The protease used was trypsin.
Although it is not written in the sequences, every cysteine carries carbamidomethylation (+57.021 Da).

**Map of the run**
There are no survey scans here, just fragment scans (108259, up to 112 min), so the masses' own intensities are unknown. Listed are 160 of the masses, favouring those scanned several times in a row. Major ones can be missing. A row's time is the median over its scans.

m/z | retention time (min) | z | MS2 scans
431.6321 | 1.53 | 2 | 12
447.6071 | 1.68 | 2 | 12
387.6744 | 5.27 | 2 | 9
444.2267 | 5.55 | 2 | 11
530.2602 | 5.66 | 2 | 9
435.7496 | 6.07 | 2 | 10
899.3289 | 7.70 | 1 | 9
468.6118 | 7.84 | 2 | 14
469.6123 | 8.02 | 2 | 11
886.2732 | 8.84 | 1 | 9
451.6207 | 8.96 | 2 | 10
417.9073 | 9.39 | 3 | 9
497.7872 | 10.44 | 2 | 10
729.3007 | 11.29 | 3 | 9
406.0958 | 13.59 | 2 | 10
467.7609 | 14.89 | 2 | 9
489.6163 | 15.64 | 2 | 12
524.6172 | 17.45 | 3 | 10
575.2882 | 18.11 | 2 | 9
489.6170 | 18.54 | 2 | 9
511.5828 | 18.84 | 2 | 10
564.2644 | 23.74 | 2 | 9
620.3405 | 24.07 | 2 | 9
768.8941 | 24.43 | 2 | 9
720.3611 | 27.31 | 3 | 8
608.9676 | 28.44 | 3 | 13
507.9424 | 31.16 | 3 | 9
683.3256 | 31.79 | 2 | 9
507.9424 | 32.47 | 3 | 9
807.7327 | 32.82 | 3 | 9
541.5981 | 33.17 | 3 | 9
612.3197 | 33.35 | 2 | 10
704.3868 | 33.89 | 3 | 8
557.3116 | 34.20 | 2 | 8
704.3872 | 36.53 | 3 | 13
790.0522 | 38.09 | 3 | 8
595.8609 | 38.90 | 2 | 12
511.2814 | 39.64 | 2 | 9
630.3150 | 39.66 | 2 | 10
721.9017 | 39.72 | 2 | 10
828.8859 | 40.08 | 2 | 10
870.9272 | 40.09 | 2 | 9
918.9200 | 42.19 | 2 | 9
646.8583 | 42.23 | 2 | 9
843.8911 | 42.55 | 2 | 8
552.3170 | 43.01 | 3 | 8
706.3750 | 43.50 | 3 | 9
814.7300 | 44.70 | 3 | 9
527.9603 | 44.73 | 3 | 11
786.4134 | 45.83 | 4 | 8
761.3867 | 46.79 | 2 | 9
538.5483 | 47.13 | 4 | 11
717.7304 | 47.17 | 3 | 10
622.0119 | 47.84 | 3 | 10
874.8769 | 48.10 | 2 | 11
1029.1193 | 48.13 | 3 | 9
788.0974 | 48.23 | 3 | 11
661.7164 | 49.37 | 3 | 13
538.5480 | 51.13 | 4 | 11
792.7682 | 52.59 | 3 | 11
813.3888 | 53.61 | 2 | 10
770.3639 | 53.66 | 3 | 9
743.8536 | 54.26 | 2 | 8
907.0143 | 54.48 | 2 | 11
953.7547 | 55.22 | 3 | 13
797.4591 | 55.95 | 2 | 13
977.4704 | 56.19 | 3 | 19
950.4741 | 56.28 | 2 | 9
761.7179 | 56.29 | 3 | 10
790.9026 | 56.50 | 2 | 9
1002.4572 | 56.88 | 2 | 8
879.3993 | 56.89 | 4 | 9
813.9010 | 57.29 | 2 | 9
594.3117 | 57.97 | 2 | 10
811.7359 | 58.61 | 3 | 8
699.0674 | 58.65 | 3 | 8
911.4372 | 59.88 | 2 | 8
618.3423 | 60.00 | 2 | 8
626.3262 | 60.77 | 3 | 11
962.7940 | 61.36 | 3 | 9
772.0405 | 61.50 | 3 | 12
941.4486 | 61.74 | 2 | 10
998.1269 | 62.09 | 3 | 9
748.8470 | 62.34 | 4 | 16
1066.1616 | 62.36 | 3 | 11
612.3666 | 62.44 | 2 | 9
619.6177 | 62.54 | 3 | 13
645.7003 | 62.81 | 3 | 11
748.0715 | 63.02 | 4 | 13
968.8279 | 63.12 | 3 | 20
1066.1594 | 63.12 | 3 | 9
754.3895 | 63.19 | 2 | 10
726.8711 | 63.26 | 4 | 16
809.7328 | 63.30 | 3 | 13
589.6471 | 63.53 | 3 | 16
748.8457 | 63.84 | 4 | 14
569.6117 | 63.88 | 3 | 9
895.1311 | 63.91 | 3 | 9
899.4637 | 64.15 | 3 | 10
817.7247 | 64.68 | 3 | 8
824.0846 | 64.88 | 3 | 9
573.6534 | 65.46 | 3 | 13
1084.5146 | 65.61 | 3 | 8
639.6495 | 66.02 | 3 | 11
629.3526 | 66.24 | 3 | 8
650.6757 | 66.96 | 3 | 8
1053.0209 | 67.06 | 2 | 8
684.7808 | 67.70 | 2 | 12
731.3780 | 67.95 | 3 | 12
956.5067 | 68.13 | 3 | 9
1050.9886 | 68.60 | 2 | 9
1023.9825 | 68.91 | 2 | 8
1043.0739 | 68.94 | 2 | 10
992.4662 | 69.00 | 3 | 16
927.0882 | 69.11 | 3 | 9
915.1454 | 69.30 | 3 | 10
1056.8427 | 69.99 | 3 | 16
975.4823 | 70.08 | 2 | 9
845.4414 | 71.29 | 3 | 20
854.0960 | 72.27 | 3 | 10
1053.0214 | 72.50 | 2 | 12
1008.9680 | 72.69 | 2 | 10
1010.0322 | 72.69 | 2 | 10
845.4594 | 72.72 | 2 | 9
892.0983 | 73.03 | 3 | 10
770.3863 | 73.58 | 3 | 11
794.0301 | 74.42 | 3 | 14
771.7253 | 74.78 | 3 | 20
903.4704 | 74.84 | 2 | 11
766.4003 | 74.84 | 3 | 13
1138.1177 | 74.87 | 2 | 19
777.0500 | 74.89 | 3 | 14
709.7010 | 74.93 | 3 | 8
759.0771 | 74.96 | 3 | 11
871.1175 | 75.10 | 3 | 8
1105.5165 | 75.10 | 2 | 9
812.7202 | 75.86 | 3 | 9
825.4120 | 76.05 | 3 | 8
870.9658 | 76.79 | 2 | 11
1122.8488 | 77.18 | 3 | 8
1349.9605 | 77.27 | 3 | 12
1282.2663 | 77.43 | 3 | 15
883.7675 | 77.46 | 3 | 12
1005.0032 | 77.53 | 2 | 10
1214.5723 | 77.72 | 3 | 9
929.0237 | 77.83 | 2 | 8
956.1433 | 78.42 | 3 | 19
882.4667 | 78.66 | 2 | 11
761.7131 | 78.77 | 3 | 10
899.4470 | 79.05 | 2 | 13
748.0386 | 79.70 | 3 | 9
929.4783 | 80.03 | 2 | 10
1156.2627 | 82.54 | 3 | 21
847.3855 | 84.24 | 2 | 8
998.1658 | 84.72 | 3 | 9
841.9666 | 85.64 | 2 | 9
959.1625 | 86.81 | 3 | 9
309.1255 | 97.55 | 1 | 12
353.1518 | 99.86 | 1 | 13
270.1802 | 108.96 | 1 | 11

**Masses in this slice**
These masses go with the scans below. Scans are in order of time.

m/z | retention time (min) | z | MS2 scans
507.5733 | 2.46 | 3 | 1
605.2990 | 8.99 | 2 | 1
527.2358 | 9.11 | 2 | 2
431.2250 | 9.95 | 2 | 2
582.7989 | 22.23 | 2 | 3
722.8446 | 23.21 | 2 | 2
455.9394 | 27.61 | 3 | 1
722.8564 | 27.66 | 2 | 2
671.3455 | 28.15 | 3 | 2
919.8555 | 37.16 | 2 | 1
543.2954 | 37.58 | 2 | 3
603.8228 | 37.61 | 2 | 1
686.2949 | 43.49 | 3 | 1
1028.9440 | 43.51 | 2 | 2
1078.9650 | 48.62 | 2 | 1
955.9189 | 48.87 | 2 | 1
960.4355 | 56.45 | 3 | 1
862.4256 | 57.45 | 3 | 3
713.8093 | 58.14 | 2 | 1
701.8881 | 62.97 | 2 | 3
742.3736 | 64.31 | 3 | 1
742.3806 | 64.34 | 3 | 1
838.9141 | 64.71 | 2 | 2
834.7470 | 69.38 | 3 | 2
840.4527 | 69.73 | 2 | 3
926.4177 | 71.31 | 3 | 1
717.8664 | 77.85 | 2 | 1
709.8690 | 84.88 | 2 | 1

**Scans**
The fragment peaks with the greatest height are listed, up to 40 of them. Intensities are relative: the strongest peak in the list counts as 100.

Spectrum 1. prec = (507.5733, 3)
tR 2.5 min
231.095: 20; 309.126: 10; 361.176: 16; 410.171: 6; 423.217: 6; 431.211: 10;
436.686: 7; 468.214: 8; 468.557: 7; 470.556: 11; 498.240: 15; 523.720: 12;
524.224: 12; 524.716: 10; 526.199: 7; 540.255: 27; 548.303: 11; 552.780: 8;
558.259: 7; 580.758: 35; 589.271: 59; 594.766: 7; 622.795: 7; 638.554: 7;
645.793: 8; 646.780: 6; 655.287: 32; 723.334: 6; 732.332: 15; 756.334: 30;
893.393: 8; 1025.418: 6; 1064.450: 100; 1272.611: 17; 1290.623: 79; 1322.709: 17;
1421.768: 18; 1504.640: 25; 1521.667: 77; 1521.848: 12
Leading candidate: TEIIGNHTDHNGGR
Probability correct: 99%
Other candidates: none
Fragment assignments:
y10: 1064.450
y12: 1290.623
y11++: 589.271
y11-NH3++: 580.758
y6: 655.287
y7: 756.334
y5: 540.255
b2: 231.095
y12-H2O: 1272.611
y10-NH3++: 524.224
y10-H2O++: 523.720
internal-GNH: 309.126
y8: 893.393

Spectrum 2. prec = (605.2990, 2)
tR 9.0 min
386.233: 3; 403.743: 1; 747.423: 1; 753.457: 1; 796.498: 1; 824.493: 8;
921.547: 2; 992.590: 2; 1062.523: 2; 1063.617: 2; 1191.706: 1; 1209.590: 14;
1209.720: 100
Leading candidate: FDEATKEELK
Probability correct: 60%
Other candidates: none
Fragment assignments:
y9: 1062.523
y6: 747.423

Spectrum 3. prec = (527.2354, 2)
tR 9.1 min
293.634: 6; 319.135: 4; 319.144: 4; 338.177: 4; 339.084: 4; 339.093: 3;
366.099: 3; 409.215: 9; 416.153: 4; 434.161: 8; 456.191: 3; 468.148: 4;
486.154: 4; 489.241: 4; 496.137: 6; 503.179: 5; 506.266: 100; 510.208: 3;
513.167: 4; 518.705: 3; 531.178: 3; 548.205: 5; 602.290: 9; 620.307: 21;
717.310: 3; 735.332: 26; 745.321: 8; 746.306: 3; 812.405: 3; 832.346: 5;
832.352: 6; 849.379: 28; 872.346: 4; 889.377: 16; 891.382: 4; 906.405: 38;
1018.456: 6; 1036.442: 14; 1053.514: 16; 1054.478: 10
Leading candidate: FGNDNPAYR
Probability correct: 99%
Other candidates: none
Fragment assignments:
y4: 506.266
y8: 906.405
y7: 849.379
y6: 735.332
y5: 620.307
y8-NH3: 889.377
y3: 409.215
b4: 434.161
y7-NH3: 832.352
b5: 548.205
y2: 338.177
y4-NH3: 489.241
b4-H2O: 416.153
b3: 319.135
b5-NH3: 531.178

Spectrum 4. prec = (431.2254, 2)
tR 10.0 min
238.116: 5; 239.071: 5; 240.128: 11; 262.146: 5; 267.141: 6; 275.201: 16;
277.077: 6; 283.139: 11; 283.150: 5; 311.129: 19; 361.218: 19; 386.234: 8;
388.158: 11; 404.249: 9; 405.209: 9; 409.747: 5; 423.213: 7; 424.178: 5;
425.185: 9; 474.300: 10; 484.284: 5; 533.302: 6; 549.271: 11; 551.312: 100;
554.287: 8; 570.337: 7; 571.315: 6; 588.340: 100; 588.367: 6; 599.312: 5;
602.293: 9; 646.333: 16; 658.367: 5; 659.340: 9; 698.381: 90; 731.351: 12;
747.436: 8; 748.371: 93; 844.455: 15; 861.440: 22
Leading candidate: ICNIVSR
Probability correct: 90%
Other candidates: none
Fragment assignments:
y5: 588.340
y6: 748.371
y3: 361.218
y6-NH3: 731.351
b3: 388.158
y4: 474.300
y5-H2O: 570.337
y5-NH3: 571.315
y2: 262.146

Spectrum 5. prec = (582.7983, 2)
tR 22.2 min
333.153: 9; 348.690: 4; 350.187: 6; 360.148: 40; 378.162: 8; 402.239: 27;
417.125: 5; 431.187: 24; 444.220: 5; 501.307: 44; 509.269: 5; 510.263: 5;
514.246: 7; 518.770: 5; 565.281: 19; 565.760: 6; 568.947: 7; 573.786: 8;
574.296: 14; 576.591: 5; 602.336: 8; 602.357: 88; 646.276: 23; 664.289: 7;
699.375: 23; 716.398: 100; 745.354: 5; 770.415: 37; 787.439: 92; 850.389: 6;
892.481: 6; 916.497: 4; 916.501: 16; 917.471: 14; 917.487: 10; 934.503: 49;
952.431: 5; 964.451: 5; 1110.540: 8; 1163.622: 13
Leading candidate: ETFANTVQVR
Probability correct: 99%
Other candidates: none
Fragment assignments:
y6: 716.398
y7: 787.439
y5: 602.357
y8: 934.503
y4: 501.307
b3-H2O: 360.148
y7-NH3: 770.415
y3: 402.239
b4-H2O: 431.187
b6-H2O: 646.276
y6-NH3: 699.375
y8-H2O: 916.501
y8-NH3: 917.471
internal-FAN: 333.153
precursor-H2O++: 573.786
b3: 378.162
b6: 664.289
y6-NH3++: 350.187
y9-H2O++: 509.269

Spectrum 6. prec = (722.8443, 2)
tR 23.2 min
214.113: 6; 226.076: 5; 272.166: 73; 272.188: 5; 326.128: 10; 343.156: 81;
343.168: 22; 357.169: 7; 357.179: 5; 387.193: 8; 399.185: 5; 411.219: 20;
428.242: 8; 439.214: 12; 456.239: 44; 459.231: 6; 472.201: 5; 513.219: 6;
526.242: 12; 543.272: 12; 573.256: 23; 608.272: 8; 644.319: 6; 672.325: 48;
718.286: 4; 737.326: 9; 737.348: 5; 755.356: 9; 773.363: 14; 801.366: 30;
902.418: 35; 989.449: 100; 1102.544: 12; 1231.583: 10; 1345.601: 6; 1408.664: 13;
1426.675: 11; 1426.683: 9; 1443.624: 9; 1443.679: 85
Leading candidate: VNEISTEVDADPR
Probability correct: 99%
Other candidates: none
Fragment assignments:
y9: 989.449
b3: 343.156
y2: 272.166
y6: 672.325
b4: 456.239
y8: 902.418
y7: 801.366
y5: 573.256
b7: 773.363
y10: 1102.544
b5: 543.272
b5-NH3: 526.242
b4-NH3: 439.214
y11: 1231.583
b3-NH3: 326.128
b7-H2O: 755.356
y3: 387.193
b2: 214.113
y12: 1345.601
b6: 644.319

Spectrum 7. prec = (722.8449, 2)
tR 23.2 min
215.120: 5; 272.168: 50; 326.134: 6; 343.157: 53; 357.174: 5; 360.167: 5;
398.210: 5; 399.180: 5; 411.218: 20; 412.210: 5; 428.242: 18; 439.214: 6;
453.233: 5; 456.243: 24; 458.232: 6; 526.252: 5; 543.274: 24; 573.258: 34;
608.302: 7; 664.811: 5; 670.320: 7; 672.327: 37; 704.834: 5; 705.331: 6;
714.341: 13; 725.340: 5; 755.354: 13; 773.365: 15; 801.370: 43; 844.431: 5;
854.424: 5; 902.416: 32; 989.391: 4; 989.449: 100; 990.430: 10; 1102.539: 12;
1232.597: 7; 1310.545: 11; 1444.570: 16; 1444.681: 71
Same precursor as scan 6 and at about the same time. The peaks in common include scan 6's b7, y2, y5, y6, y7, y8, y9 and y10.
Leading candidate: VNEISTEVDADPR
Probability correct: 99%
Other candidates: none
Fragment assignments:
y9: 989.449
precursor: 1444.681
b3: 343.157
y2: 272.168
y7: 801.370
y6: 672.327
y5: 573.258
y8: 902.416
b4: 456.243
b5: 543.274
b7: 773.365
precursor-NH3++: 714.341
b7-H2O: 755.354
y10: 1102.539
b4-NH3: 439.214
b3-NH3: 326.134
y4: 458.232
b5-NH3: 526.252
b8-H2O: 854.424
internal-NEI: 357.174

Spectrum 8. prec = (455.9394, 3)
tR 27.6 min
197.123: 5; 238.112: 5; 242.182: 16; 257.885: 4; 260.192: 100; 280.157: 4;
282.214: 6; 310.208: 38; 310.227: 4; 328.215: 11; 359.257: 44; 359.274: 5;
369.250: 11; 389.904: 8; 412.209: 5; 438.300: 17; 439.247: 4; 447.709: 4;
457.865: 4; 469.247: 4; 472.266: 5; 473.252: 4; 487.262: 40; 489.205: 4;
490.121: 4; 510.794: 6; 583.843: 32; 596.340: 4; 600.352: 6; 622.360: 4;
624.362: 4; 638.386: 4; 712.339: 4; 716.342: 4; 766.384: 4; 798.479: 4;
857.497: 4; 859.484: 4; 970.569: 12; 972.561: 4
Leading candidate: AKPVIEKLPGWK
Probability correct: 99%
Other candidates: none
Fragment assignments:
y4: 487.262
y10++: 583.843
y8: 970.569
y5: 600.352
y7: 857.497
b6: 638.386

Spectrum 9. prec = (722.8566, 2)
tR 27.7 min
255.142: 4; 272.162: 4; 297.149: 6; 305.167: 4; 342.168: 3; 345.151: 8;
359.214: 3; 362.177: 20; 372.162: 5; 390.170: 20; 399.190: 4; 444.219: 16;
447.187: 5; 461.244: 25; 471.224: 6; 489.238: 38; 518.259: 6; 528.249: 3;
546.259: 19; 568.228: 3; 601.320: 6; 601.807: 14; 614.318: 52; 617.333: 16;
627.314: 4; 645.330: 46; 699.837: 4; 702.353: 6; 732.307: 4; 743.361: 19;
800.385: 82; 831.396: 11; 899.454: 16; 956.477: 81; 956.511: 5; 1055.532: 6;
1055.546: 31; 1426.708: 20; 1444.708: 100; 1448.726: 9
Leading candidate: GGGAFVGVGEPSSAPR
Probability correct: 90%
Other candidates: none
Fragment assignments:
precursor: 1444.708
y8: 800.385
y10: 956.477
y6: 614.318
b8: 645.330
b6: 489.238
y11: 1055.546
a6: 461.244
b5: 390.170
a5: 362.177
b7: 546.259
y7: 743.361
a8: 617.333
y9: 899.454
y12++: 601.807
b10: 831.396
b9: 702.353
b6-H2O: 471.224
b5-H2O: 372.162
b8-H2O: 627.314
y2-NH3: 255.142
b7-H2O: 528.249

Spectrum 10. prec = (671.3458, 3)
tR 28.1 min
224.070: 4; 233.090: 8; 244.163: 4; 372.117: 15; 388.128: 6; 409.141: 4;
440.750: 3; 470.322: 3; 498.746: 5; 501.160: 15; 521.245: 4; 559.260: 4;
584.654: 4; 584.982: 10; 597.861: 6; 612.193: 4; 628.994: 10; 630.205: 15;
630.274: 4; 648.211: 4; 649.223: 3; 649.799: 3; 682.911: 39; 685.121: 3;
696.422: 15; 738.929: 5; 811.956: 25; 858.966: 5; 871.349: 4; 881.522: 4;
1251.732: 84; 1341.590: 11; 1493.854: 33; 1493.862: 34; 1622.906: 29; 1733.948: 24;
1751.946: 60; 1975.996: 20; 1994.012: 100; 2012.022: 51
Leading candidate: EMEEELGAGNKKPEILPK
Probability correct: 90%
Other candidates: none
Fragment assignments:
y12: 1251.732
y16: 1751.946
precursor: 2012.022
y13++: 682.911
y14: 1493.862
y15: 1622.906
y15++: 811.956
y16-H2O: 1733.948
y6: 696.422
b3-H2O: 372.117
b5-H2O: 630.205
b4-H2O: 501.160
a2: 233.090
y11++: 597.861
y14-NH3++: 738.929
b5: 648.211
y2: 244.163
b8-H2O: 871.349
y16+++: 584.654
b12-H2O++: 649.799

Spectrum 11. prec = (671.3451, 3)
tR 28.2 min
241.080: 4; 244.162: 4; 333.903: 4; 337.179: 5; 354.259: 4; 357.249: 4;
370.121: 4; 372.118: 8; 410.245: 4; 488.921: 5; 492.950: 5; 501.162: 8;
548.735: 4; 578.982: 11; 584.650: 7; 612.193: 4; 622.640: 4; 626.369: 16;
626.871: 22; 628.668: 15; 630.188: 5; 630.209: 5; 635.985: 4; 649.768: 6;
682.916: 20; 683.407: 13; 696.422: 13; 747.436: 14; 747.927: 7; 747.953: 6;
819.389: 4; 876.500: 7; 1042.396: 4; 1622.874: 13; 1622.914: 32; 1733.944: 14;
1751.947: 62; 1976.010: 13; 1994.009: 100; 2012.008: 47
The same precursor as scan 10 and at about the same time. Shared peaks include that scan's y2, y6, y13++, y15, y16 and y16+++.
Leading candidate: EMEEELGAGNKKPEILPK
Probability correct: 90%
Other candidates: none
Fragment assignments:
y16: 1751.947
y15: 1622.914
y12++ isotope: 626.871
y13++: 682.916
y12++: 626.369
y14++: 747.436
y16-H2O: 1733.944
y6: 696.422
b3-H2O: 372.118
b4-H2O: 501.162
y16+++: 584.650
b5-H2O: 630.209
y3: 357.249
b10-H2O: 1042.396
b15-H2O++: 819.389
y2: 244.162

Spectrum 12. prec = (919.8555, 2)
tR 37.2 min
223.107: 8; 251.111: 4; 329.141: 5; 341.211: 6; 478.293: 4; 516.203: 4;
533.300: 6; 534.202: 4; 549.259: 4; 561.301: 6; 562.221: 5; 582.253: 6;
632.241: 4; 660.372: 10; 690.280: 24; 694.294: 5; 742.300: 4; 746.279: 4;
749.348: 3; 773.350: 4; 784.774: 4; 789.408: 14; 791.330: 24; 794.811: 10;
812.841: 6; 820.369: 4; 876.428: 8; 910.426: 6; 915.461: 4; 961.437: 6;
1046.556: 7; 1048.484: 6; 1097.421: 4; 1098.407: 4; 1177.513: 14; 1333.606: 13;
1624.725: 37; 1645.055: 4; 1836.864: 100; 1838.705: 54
Leading candidate: SYVNDYCQDMMEQR
Probability correct: 60%
Other candidates: none
Fragment assignments:
precursor: 1838.705
y6-H2O: 791.330
y12++: 794.811
a2: 223.107
b5-NH3: 562.221
y5: 694.294
b6: 742.300
y8: 1097.421
Likely interfering peptide: LVQYGVESGITPECER (2+, m/z 918.94): b5 561.301, b6 660.372, y8 961.437, b10 1046.556, y10 1177.513, y12 1333.606, y14 1624.725

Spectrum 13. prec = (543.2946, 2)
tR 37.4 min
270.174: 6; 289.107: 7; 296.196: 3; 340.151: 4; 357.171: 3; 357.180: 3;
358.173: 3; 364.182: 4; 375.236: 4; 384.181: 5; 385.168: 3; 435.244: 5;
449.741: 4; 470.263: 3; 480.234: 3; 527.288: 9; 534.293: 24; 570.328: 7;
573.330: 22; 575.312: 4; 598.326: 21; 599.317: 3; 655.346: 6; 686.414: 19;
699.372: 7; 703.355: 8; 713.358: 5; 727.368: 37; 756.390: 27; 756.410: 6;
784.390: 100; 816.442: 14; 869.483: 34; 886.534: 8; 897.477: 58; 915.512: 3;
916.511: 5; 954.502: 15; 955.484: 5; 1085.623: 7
Leading candidate: no peptide assigned

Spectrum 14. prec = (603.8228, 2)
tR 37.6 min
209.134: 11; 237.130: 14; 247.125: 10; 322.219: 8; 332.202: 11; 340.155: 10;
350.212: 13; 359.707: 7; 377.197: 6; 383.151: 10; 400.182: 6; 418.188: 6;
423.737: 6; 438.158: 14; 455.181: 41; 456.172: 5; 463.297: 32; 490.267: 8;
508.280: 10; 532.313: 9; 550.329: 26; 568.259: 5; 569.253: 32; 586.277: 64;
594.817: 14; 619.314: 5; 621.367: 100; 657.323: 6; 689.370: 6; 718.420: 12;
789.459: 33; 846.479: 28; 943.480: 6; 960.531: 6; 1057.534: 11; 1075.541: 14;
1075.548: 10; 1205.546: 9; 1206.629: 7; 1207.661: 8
Leading candidate: HVIISAPAGNDL
Probability correct: 99%
Other candidates: none
Fragment assignments:
b6: 621.367
y6: 586.277
internal-PAGND: 455.181
b8: 789.459
b4: 463.297
y6-NH3: 569.253
b9: 846.479
b5: 550.329
precursor-H2O++: 594.817
b2: 237.130
b3: 350.212
b7: 718.420
b3-H2O: 332.202
b11-H2O: 1057.534
b11: 1075.548
y2: 247.125
b5-H2O: 532.313
a3: 322.219
b7++: 359.707
precursor: 1206.629
b10-NH3: 943.480
b10: 960.531
y7: 657.323
y4: 418.188
b9++: 423.737
y4-H2O: 400.182
y6-H2O: 568.259

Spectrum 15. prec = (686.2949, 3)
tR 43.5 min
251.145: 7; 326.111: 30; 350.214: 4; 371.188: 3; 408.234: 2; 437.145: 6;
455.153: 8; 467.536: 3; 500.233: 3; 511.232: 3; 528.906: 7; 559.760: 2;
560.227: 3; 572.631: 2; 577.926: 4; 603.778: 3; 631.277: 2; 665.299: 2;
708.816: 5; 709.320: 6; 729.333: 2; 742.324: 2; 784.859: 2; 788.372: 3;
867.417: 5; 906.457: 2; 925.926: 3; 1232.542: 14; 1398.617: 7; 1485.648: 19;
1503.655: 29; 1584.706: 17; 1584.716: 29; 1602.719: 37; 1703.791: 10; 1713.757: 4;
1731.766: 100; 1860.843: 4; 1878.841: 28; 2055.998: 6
Leading candidate: LHVGICGEHGGDPSSVEFC
Probability correct: 90%
Other candidates: none
Fragment assignments:
b17: 1731.766
b16: 1602.719
y2: 326.111
b15: 1503.655
b16-H2O: 1584.716
b18: 1878.841
b15-H2O: 1485.648
b12: 1232.542
y3: 455.153
b2: 251.145
b14-H2O: 1398.617
b14++ isotope: 709.320
y3-H2O: 437.145
b14++: 708.816
b17-H2O: 1713.757
b3: 350.214
b18-H2O: 1860.843
internal-PSSVE: 500.233
internal-PSSV: 371.188
b13++: 665.299

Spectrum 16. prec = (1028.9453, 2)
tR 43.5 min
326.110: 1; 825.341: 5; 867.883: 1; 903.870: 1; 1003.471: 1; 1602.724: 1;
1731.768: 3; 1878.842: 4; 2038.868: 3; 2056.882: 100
Same neutral mass as scan 15, at another charge and at about the same time. Recurring here: that scan's b16, b17 and b18.
Leading candidate: LHVGICGEHGGDPSSVEFC
Probability correct: 90%
Other candidates: none
Fragment assignments:
precursor: 2056.882
y7: 825.341
b18: 1878.842
b17: 1731.768
b16: 1602.724
b9: 1003.471
y17++: 903.870

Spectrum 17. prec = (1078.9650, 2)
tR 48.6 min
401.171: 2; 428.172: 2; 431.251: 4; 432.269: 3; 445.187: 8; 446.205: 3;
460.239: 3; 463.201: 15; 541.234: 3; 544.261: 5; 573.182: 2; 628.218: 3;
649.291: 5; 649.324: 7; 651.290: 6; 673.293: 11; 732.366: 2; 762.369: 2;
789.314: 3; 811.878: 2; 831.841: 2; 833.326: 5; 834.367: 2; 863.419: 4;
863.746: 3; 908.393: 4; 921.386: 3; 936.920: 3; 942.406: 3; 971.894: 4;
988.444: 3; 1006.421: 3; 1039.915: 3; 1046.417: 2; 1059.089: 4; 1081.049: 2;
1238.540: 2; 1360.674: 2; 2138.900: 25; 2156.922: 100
Leading candidate: TLDDVECSGTESTLWQCR
Probability correct: 99%
Other candidates: none
Fragment assignments:
precursor: 2156.922
y3: 463.201
b6: 673.293
b4: 445.187
y4: 649.291
b5: 544.261
b7: 833.326
y16++: 971.894
y6: 863.419
y5: 762.369

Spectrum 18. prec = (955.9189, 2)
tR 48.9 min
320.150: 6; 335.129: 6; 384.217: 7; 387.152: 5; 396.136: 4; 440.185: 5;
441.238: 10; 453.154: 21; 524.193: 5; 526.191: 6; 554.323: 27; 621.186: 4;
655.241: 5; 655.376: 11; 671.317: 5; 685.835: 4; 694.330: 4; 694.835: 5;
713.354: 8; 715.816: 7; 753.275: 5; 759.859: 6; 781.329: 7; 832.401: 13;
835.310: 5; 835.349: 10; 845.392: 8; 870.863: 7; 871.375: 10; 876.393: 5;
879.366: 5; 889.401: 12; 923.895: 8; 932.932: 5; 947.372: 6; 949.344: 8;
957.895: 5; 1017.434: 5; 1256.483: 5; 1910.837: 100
Leading candidate: AVAQAITDEACKEAGFDD
Probability correct: 99%
Other candidates: none
Fragment assignments:
b6: 554.323
y4: 453.154
b17++: 889.401
b7: 655.376
b5: 441.238
y15++: 835.349
y16++: 870.863
internal-AQAI: 384.217
y7: 781.329
b13++ isotope: 694.835
y5: 524.193
y11: 1256.483
b13++: 694.330
y3: 396.136

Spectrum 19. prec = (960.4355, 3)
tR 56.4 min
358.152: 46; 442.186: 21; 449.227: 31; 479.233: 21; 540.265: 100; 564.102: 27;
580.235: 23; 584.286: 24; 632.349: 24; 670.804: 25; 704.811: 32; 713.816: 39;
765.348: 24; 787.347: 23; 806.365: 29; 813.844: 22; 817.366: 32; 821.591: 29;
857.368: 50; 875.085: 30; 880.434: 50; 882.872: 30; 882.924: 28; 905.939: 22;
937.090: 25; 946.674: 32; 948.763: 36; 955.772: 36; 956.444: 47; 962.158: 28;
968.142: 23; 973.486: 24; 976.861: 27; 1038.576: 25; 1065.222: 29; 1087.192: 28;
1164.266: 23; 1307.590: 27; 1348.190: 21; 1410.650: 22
Leading candidate: MYIANATGCSSIWGNSSPSTPYTTNAK
Probability correct: 35%
Other candidates: none
Fragment assignments:
y10++: 540.265
b7: 765.348
y17++: 905.939
b4: 479.233

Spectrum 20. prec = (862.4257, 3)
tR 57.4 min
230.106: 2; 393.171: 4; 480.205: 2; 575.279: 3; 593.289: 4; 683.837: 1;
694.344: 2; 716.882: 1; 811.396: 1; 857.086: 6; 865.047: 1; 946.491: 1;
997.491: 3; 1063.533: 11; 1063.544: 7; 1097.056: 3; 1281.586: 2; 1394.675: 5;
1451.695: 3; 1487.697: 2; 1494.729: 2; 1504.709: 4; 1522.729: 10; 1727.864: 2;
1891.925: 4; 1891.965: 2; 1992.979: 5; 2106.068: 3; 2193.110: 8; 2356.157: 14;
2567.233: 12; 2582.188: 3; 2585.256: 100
Leading candidate: TQYSLTDDQTKLGAPTDFEVTVR
Probability correct: 90%
Other candidates: none
Fragment assignments:
precursor: 2585.256
y21: 2356.157
b14: 1522.729
y20: 2193.110
y9: 1063.544
b12: 1394.675
y18: 1992.979
y17: 1891.925
b14-H2O: 1504.709
b5: 593.289
b3: 393.171
y20++: 1097.056
b5-H2O: 575.279
b13: 1451.695
y19: 2106.068
b4: 480.205
b11: 1281.586
a14: 1494.729
b6: 694.344
y13++: 716.882

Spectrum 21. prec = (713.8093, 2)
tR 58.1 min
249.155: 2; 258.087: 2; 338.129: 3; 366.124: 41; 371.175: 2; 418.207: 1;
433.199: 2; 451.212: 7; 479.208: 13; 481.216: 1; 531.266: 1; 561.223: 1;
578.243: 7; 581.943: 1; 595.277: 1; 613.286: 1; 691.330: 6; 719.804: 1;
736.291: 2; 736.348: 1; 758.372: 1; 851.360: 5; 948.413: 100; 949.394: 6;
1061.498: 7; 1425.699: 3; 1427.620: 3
Leading candidate: SDYIPCICWGR
Probability correct: 99%
Other candidates: none
Fragment assignments:
y7: 948.413
b3: 366.124
b4: 479.208
a4: 451.212
y4: 578.243
y8: 1061.498
y5: 691.330
y6: 851.360
a3: 338.129
internal-PC: 258.087
internal-IPC: 371.175
b6: 736.291
y4-NH3: 561.223

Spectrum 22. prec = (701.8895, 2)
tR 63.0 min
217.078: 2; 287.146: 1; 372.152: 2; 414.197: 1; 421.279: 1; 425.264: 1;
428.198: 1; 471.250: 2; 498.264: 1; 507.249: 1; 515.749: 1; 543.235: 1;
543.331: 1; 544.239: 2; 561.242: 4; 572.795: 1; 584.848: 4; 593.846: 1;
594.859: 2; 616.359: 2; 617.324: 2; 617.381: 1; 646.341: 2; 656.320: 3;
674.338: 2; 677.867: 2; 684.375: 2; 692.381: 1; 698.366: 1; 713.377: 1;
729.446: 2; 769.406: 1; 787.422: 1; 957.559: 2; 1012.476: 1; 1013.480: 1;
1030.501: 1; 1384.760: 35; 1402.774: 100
Leading candidate: ESTKDILENLLK
Probability correct: 99%
Other candidates: none
Fragment assignments:
precursor: 1402.774
y10-H2O++: 584.848
b5: 561.242
b6-H2O: 656.320
y6: 729.446
y8: 957.559
y5: 616.359
b2: 217.078
b6: 674.338
a6: 646.341
b5-H2O: 543.235
b9: 1030.501
b7: 787.422
b9-NH3: 1013.480
b9-H2O: 1012.476
b7-H2O: 769.406
b9-NH3++: 507.249
y9++: 543.331
y10++: 593.846
b9++: 515.749

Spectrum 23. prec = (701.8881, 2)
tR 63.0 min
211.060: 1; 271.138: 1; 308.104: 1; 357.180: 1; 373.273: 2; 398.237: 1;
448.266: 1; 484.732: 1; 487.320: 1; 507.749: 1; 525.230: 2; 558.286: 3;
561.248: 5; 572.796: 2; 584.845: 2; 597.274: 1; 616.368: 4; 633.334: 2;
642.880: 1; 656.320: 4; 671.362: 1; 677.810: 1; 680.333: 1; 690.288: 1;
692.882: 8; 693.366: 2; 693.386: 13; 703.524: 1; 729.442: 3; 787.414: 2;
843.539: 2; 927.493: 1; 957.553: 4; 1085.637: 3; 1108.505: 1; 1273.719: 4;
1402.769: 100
Same precursor as scan 22 and at about the same time. Recurring here: that scan's b5, b7, y5, y6 and y8.
Leading candidate: ESTKDILENLLK
Probability correct: 99%
Other candidates: none
Fragment assignments:
precursor: 1402.769
precursor-H2O++ isotope: 693.386
precursor-H2O++: 692.882
b5: 561.248
b6-H2O: 656.320
y8: 957.553
y11: 1273.719
y5: 616.368
y9: 1085.637
y6: 729.442
precursor-NH3++: 693.366
y10-H2O++: 584.845
y3: 373.273
b7: 787.414
y4: 487.320

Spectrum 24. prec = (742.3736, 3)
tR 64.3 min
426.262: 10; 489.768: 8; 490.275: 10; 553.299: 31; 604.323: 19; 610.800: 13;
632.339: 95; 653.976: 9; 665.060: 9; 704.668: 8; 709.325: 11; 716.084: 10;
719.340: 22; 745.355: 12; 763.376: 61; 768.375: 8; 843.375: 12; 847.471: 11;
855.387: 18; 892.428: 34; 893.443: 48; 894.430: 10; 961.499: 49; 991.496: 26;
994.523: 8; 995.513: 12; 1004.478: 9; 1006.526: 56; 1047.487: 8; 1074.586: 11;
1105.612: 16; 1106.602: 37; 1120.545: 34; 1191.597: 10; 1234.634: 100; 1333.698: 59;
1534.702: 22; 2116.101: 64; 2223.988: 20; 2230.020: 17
Leading candidate: ALIGAHTNDIVEVEMPSGIMK
Probability correct: 90%
Other candidates: none
Fragment assignments:
b12: 1234.634
y6: 632.339
y7: 763.376
b13: 1333.698
b10: 1006.526
b9: 893.443
y8: 892.428
y10: 1120.545
b11++: 553.299
y9: 991.496
b11: 1105.612
y7-H2O: 745.355
b5: 426.262

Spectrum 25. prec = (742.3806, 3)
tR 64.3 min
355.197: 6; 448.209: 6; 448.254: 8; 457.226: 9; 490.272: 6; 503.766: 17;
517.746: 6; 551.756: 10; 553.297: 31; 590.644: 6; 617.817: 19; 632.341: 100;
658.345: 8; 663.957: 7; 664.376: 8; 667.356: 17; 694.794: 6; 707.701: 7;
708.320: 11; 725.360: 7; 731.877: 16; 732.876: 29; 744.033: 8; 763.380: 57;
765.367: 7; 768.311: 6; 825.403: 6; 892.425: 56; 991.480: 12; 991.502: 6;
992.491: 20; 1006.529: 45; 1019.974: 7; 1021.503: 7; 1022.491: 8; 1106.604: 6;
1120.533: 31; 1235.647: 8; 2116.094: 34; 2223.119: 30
Same precursor as scan 24 and at about the same time. Recurring here: scan 24's b10, b11++, y6, y7, y8, y9 and y10.
Leading candidate: ALIGAHTNDIVEVEMPSGIMK
Probability correct: 90%
Other candidates: none
Fragment assignments:
y6: 632.341
y7: 763.380
y8: 892.425
b10: 1006.529
b11++: 553.297
y10: 1120.533
b12++: 617.817
b10++: 503.766
b13++: 667.356
b14++: 731.877
internal-DIVE: 457.226
b7: 664.376
y4: 448.254
b13-H2O++: 658.345
y9: 991.502
internal-PSGI: 355.197

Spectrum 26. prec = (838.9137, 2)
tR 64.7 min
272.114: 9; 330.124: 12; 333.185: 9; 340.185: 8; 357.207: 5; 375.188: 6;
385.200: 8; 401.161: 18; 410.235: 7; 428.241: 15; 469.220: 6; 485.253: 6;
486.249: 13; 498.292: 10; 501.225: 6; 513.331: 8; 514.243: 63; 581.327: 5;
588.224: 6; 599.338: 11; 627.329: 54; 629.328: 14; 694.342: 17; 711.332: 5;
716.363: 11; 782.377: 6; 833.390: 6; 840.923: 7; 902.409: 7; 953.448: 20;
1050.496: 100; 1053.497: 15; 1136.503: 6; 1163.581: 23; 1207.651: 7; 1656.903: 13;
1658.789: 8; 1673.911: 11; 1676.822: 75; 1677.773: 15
Leading candidate: unknown

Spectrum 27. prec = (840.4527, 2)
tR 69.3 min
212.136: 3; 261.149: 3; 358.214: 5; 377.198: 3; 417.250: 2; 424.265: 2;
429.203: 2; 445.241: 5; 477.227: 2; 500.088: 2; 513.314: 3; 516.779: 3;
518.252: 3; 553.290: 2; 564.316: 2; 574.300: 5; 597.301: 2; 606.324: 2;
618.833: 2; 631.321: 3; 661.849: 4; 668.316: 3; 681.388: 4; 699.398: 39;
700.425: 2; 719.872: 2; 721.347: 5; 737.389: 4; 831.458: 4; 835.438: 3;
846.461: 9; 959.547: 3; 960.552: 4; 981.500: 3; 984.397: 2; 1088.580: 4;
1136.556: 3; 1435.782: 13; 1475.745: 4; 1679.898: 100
Leading candidate: MLLSFELFPPKTEK
Probability correct: 99%
Other candidates: none
Fragment assignments:
precursor: 1679.898
y6: 699.398
y12: 1435.782
y7: 846.461
b3: 358.214
b6: 721.347
b4: 445.241
b5-H2O: 574.300
y11++: 661.849
y9: 1088.580
precursor-H2O++: 831.458
y6-H2O: 681.388
y8: 959.547
y3: 377.198
b8: 981.500
a4: 417.250
internal-PPKTE: 553.290
internal-LSFE: 477.227

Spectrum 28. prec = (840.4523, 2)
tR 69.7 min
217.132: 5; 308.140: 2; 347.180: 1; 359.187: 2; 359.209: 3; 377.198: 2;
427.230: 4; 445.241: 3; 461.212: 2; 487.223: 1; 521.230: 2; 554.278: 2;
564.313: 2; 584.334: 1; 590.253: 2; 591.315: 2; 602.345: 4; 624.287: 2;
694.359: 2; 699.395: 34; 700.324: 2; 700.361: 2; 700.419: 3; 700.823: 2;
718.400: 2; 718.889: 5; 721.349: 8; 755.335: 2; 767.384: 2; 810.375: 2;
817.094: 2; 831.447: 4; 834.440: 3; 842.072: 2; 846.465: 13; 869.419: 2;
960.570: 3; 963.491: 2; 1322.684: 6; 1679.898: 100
The same precursor as scan 27 and at about the same time. Shared peaks include that scan's b4, b6, y3, y6 and y7.
Leading candidate: MLLSFELFPPKTEK
Probability correct: 99%
Other candidates: none
Fragment assignments:
precursor: 1679.898
y6: 699.395
y7: 846.465
b6: 721.349
y11: 1322.684
a2: 217.132
y5: 602.345
precursor-H2O++: 831.447
b4-H2O: 427.230
b7: 834.440
b4: 445.241
b13++: 767.384
y3: 377.198
b8-H2O: 963.491
b12-NH3++: 694.359
y3-H2O: 359.187
y5-H2O: 584.334

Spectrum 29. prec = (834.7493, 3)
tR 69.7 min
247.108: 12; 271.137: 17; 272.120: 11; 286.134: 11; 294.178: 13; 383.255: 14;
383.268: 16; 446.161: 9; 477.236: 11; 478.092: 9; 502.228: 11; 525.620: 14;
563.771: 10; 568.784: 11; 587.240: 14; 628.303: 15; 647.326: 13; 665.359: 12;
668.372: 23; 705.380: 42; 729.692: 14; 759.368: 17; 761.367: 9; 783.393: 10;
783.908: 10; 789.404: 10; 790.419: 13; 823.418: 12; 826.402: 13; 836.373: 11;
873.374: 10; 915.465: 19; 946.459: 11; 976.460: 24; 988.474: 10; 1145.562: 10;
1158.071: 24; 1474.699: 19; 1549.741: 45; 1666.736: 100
Leading candidate: unassigned

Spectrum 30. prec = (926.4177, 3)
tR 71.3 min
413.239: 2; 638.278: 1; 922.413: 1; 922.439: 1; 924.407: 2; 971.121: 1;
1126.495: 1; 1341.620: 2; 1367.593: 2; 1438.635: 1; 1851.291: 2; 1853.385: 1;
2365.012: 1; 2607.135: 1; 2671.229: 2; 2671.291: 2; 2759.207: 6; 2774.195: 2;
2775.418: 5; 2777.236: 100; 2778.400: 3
Leading candidate: LGIENCLMDGTWEHATCNIGFNPK
Probability correct: 60%
Other candidates: none
Fragment assignments:
precursor: 2777.236
b4: 413.239
y22: 2607.135
y20: 2365.012

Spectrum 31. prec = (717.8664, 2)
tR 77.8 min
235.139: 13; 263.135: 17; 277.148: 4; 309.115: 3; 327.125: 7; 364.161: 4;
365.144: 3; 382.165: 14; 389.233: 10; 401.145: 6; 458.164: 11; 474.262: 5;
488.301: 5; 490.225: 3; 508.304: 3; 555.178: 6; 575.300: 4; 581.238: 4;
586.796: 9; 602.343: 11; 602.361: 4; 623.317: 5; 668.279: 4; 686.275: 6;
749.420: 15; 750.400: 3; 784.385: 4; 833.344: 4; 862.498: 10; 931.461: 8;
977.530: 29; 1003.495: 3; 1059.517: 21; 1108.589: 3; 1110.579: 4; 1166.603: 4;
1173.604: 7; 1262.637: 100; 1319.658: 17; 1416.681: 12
Leading candidate: YVIGAFEM[+15.9949]LFTK
Probability correct: 90%
Other candidates: none
Fragment assignments:
y9: 1059.517
b2: 263.135
a2: 235.139
y10++: 586.796
y7: 931.461
y6: 784.385
y4: 508.304
y10-CH4SO: 1108.589
Likely interfering peptide: DGPGMDLFNVLEK (2+, m/z 717.86): b4 327.125, y3 389.233, b5 458.164, y4 488.301, y5 602.343, b7 686.275, b8 833.344, y7 862.498, y11 1262.637, y12 1319.658

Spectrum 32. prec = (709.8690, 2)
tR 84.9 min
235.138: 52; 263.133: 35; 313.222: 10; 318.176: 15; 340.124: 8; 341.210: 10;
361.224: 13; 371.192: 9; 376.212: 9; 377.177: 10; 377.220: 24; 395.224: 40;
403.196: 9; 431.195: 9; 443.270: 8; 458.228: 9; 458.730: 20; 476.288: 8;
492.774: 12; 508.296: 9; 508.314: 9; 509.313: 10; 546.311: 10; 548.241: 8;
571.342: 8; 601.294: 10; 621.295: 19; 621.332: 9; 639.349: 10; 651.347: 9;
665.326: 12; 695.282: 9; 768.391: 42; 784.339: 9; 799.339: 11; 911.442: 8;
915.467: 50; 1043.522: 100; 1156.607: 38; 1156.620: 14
Compared with scan 31, this peptide measures about 15.99 Da lighter. Recurring here: that scan's y4. Moved by the same mass: scan 31's y6 to 768.391, y7 to 915.467, y9 to 1043.522.
Leading candidate: YVIGAFEMLFTK
Probability correct: 99%
Other candidates: none
Fragment assignments:
y9: 1043.522
y7: 915.467
y6: 768.391
y3: 395.224
y10: 1156.607
y3-H2O: 377.220
y5: 639.349
y4: 508.314
y5-H2O: 621.332
b6: 651.347
y7++: 458.228
b8: 911.442

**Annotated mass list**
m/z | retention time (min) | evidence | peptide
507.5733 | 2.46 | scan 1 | TEIIGNHTDHNGGR
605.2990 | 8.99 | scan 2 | FDEATKEELK (uncertain)
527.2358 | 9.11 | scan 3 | FGNDNPAYR
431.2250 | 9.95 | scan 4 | ICNIVSR
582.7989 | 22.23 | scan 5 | ETFANTVQVR
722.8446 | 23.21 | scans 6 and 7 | VNEISTEVDADPR
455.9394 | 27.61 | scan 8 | AKPVIEKLPGWK
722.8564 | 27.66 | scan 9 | GGGAFVGVGEPSSAPR
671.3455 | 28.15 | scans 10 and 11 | EMEEELGAGNKKPEILPK
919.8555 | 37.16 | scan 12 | SYVNDYCQDMMEQR (uncertain)
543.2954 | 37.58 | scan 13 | unknown
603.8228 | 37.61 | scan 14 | HVIISAPAGNDL
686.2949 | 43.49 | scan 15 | LHVGICGEHGGDPSSVEFC
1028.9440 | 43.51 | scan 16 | LHVGICGEHGGDPSSVEFC
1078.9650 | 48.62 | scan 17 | TLDDVECSGTESTLWQCR
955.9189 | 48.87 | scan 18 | AVAQAITDEACKEAGFDD
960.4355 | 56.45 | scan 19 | MYIANATGCSSIWGNSSPSTPYTTNAK (only a guess)
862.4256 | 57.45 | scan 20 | TQYSLTDDQTKLGAPTDFEVTVR
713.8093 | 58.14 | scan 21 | SDYIPCICWGR
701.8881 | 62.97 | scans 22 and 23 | ESTKDILENLLK
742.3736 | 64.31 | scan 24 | ALIGAHTNDIVEVEMPSGIMK
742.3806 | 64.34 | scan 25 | ALIGAHTNDIVEVEMPSGIMK
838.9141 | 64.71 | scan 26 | unknown
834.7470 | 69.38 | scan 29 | unknown
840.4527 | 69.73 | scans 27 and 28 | MLLSFELFPPKTEK
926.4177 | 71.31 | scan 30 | LGIENCLMDGTWEHATCNIGFNPK (uncertain)
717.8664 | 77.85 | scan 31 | YVIGAFEM[+15.9949]LFTK
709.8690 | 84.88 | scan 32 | YVIGAFEMLFTK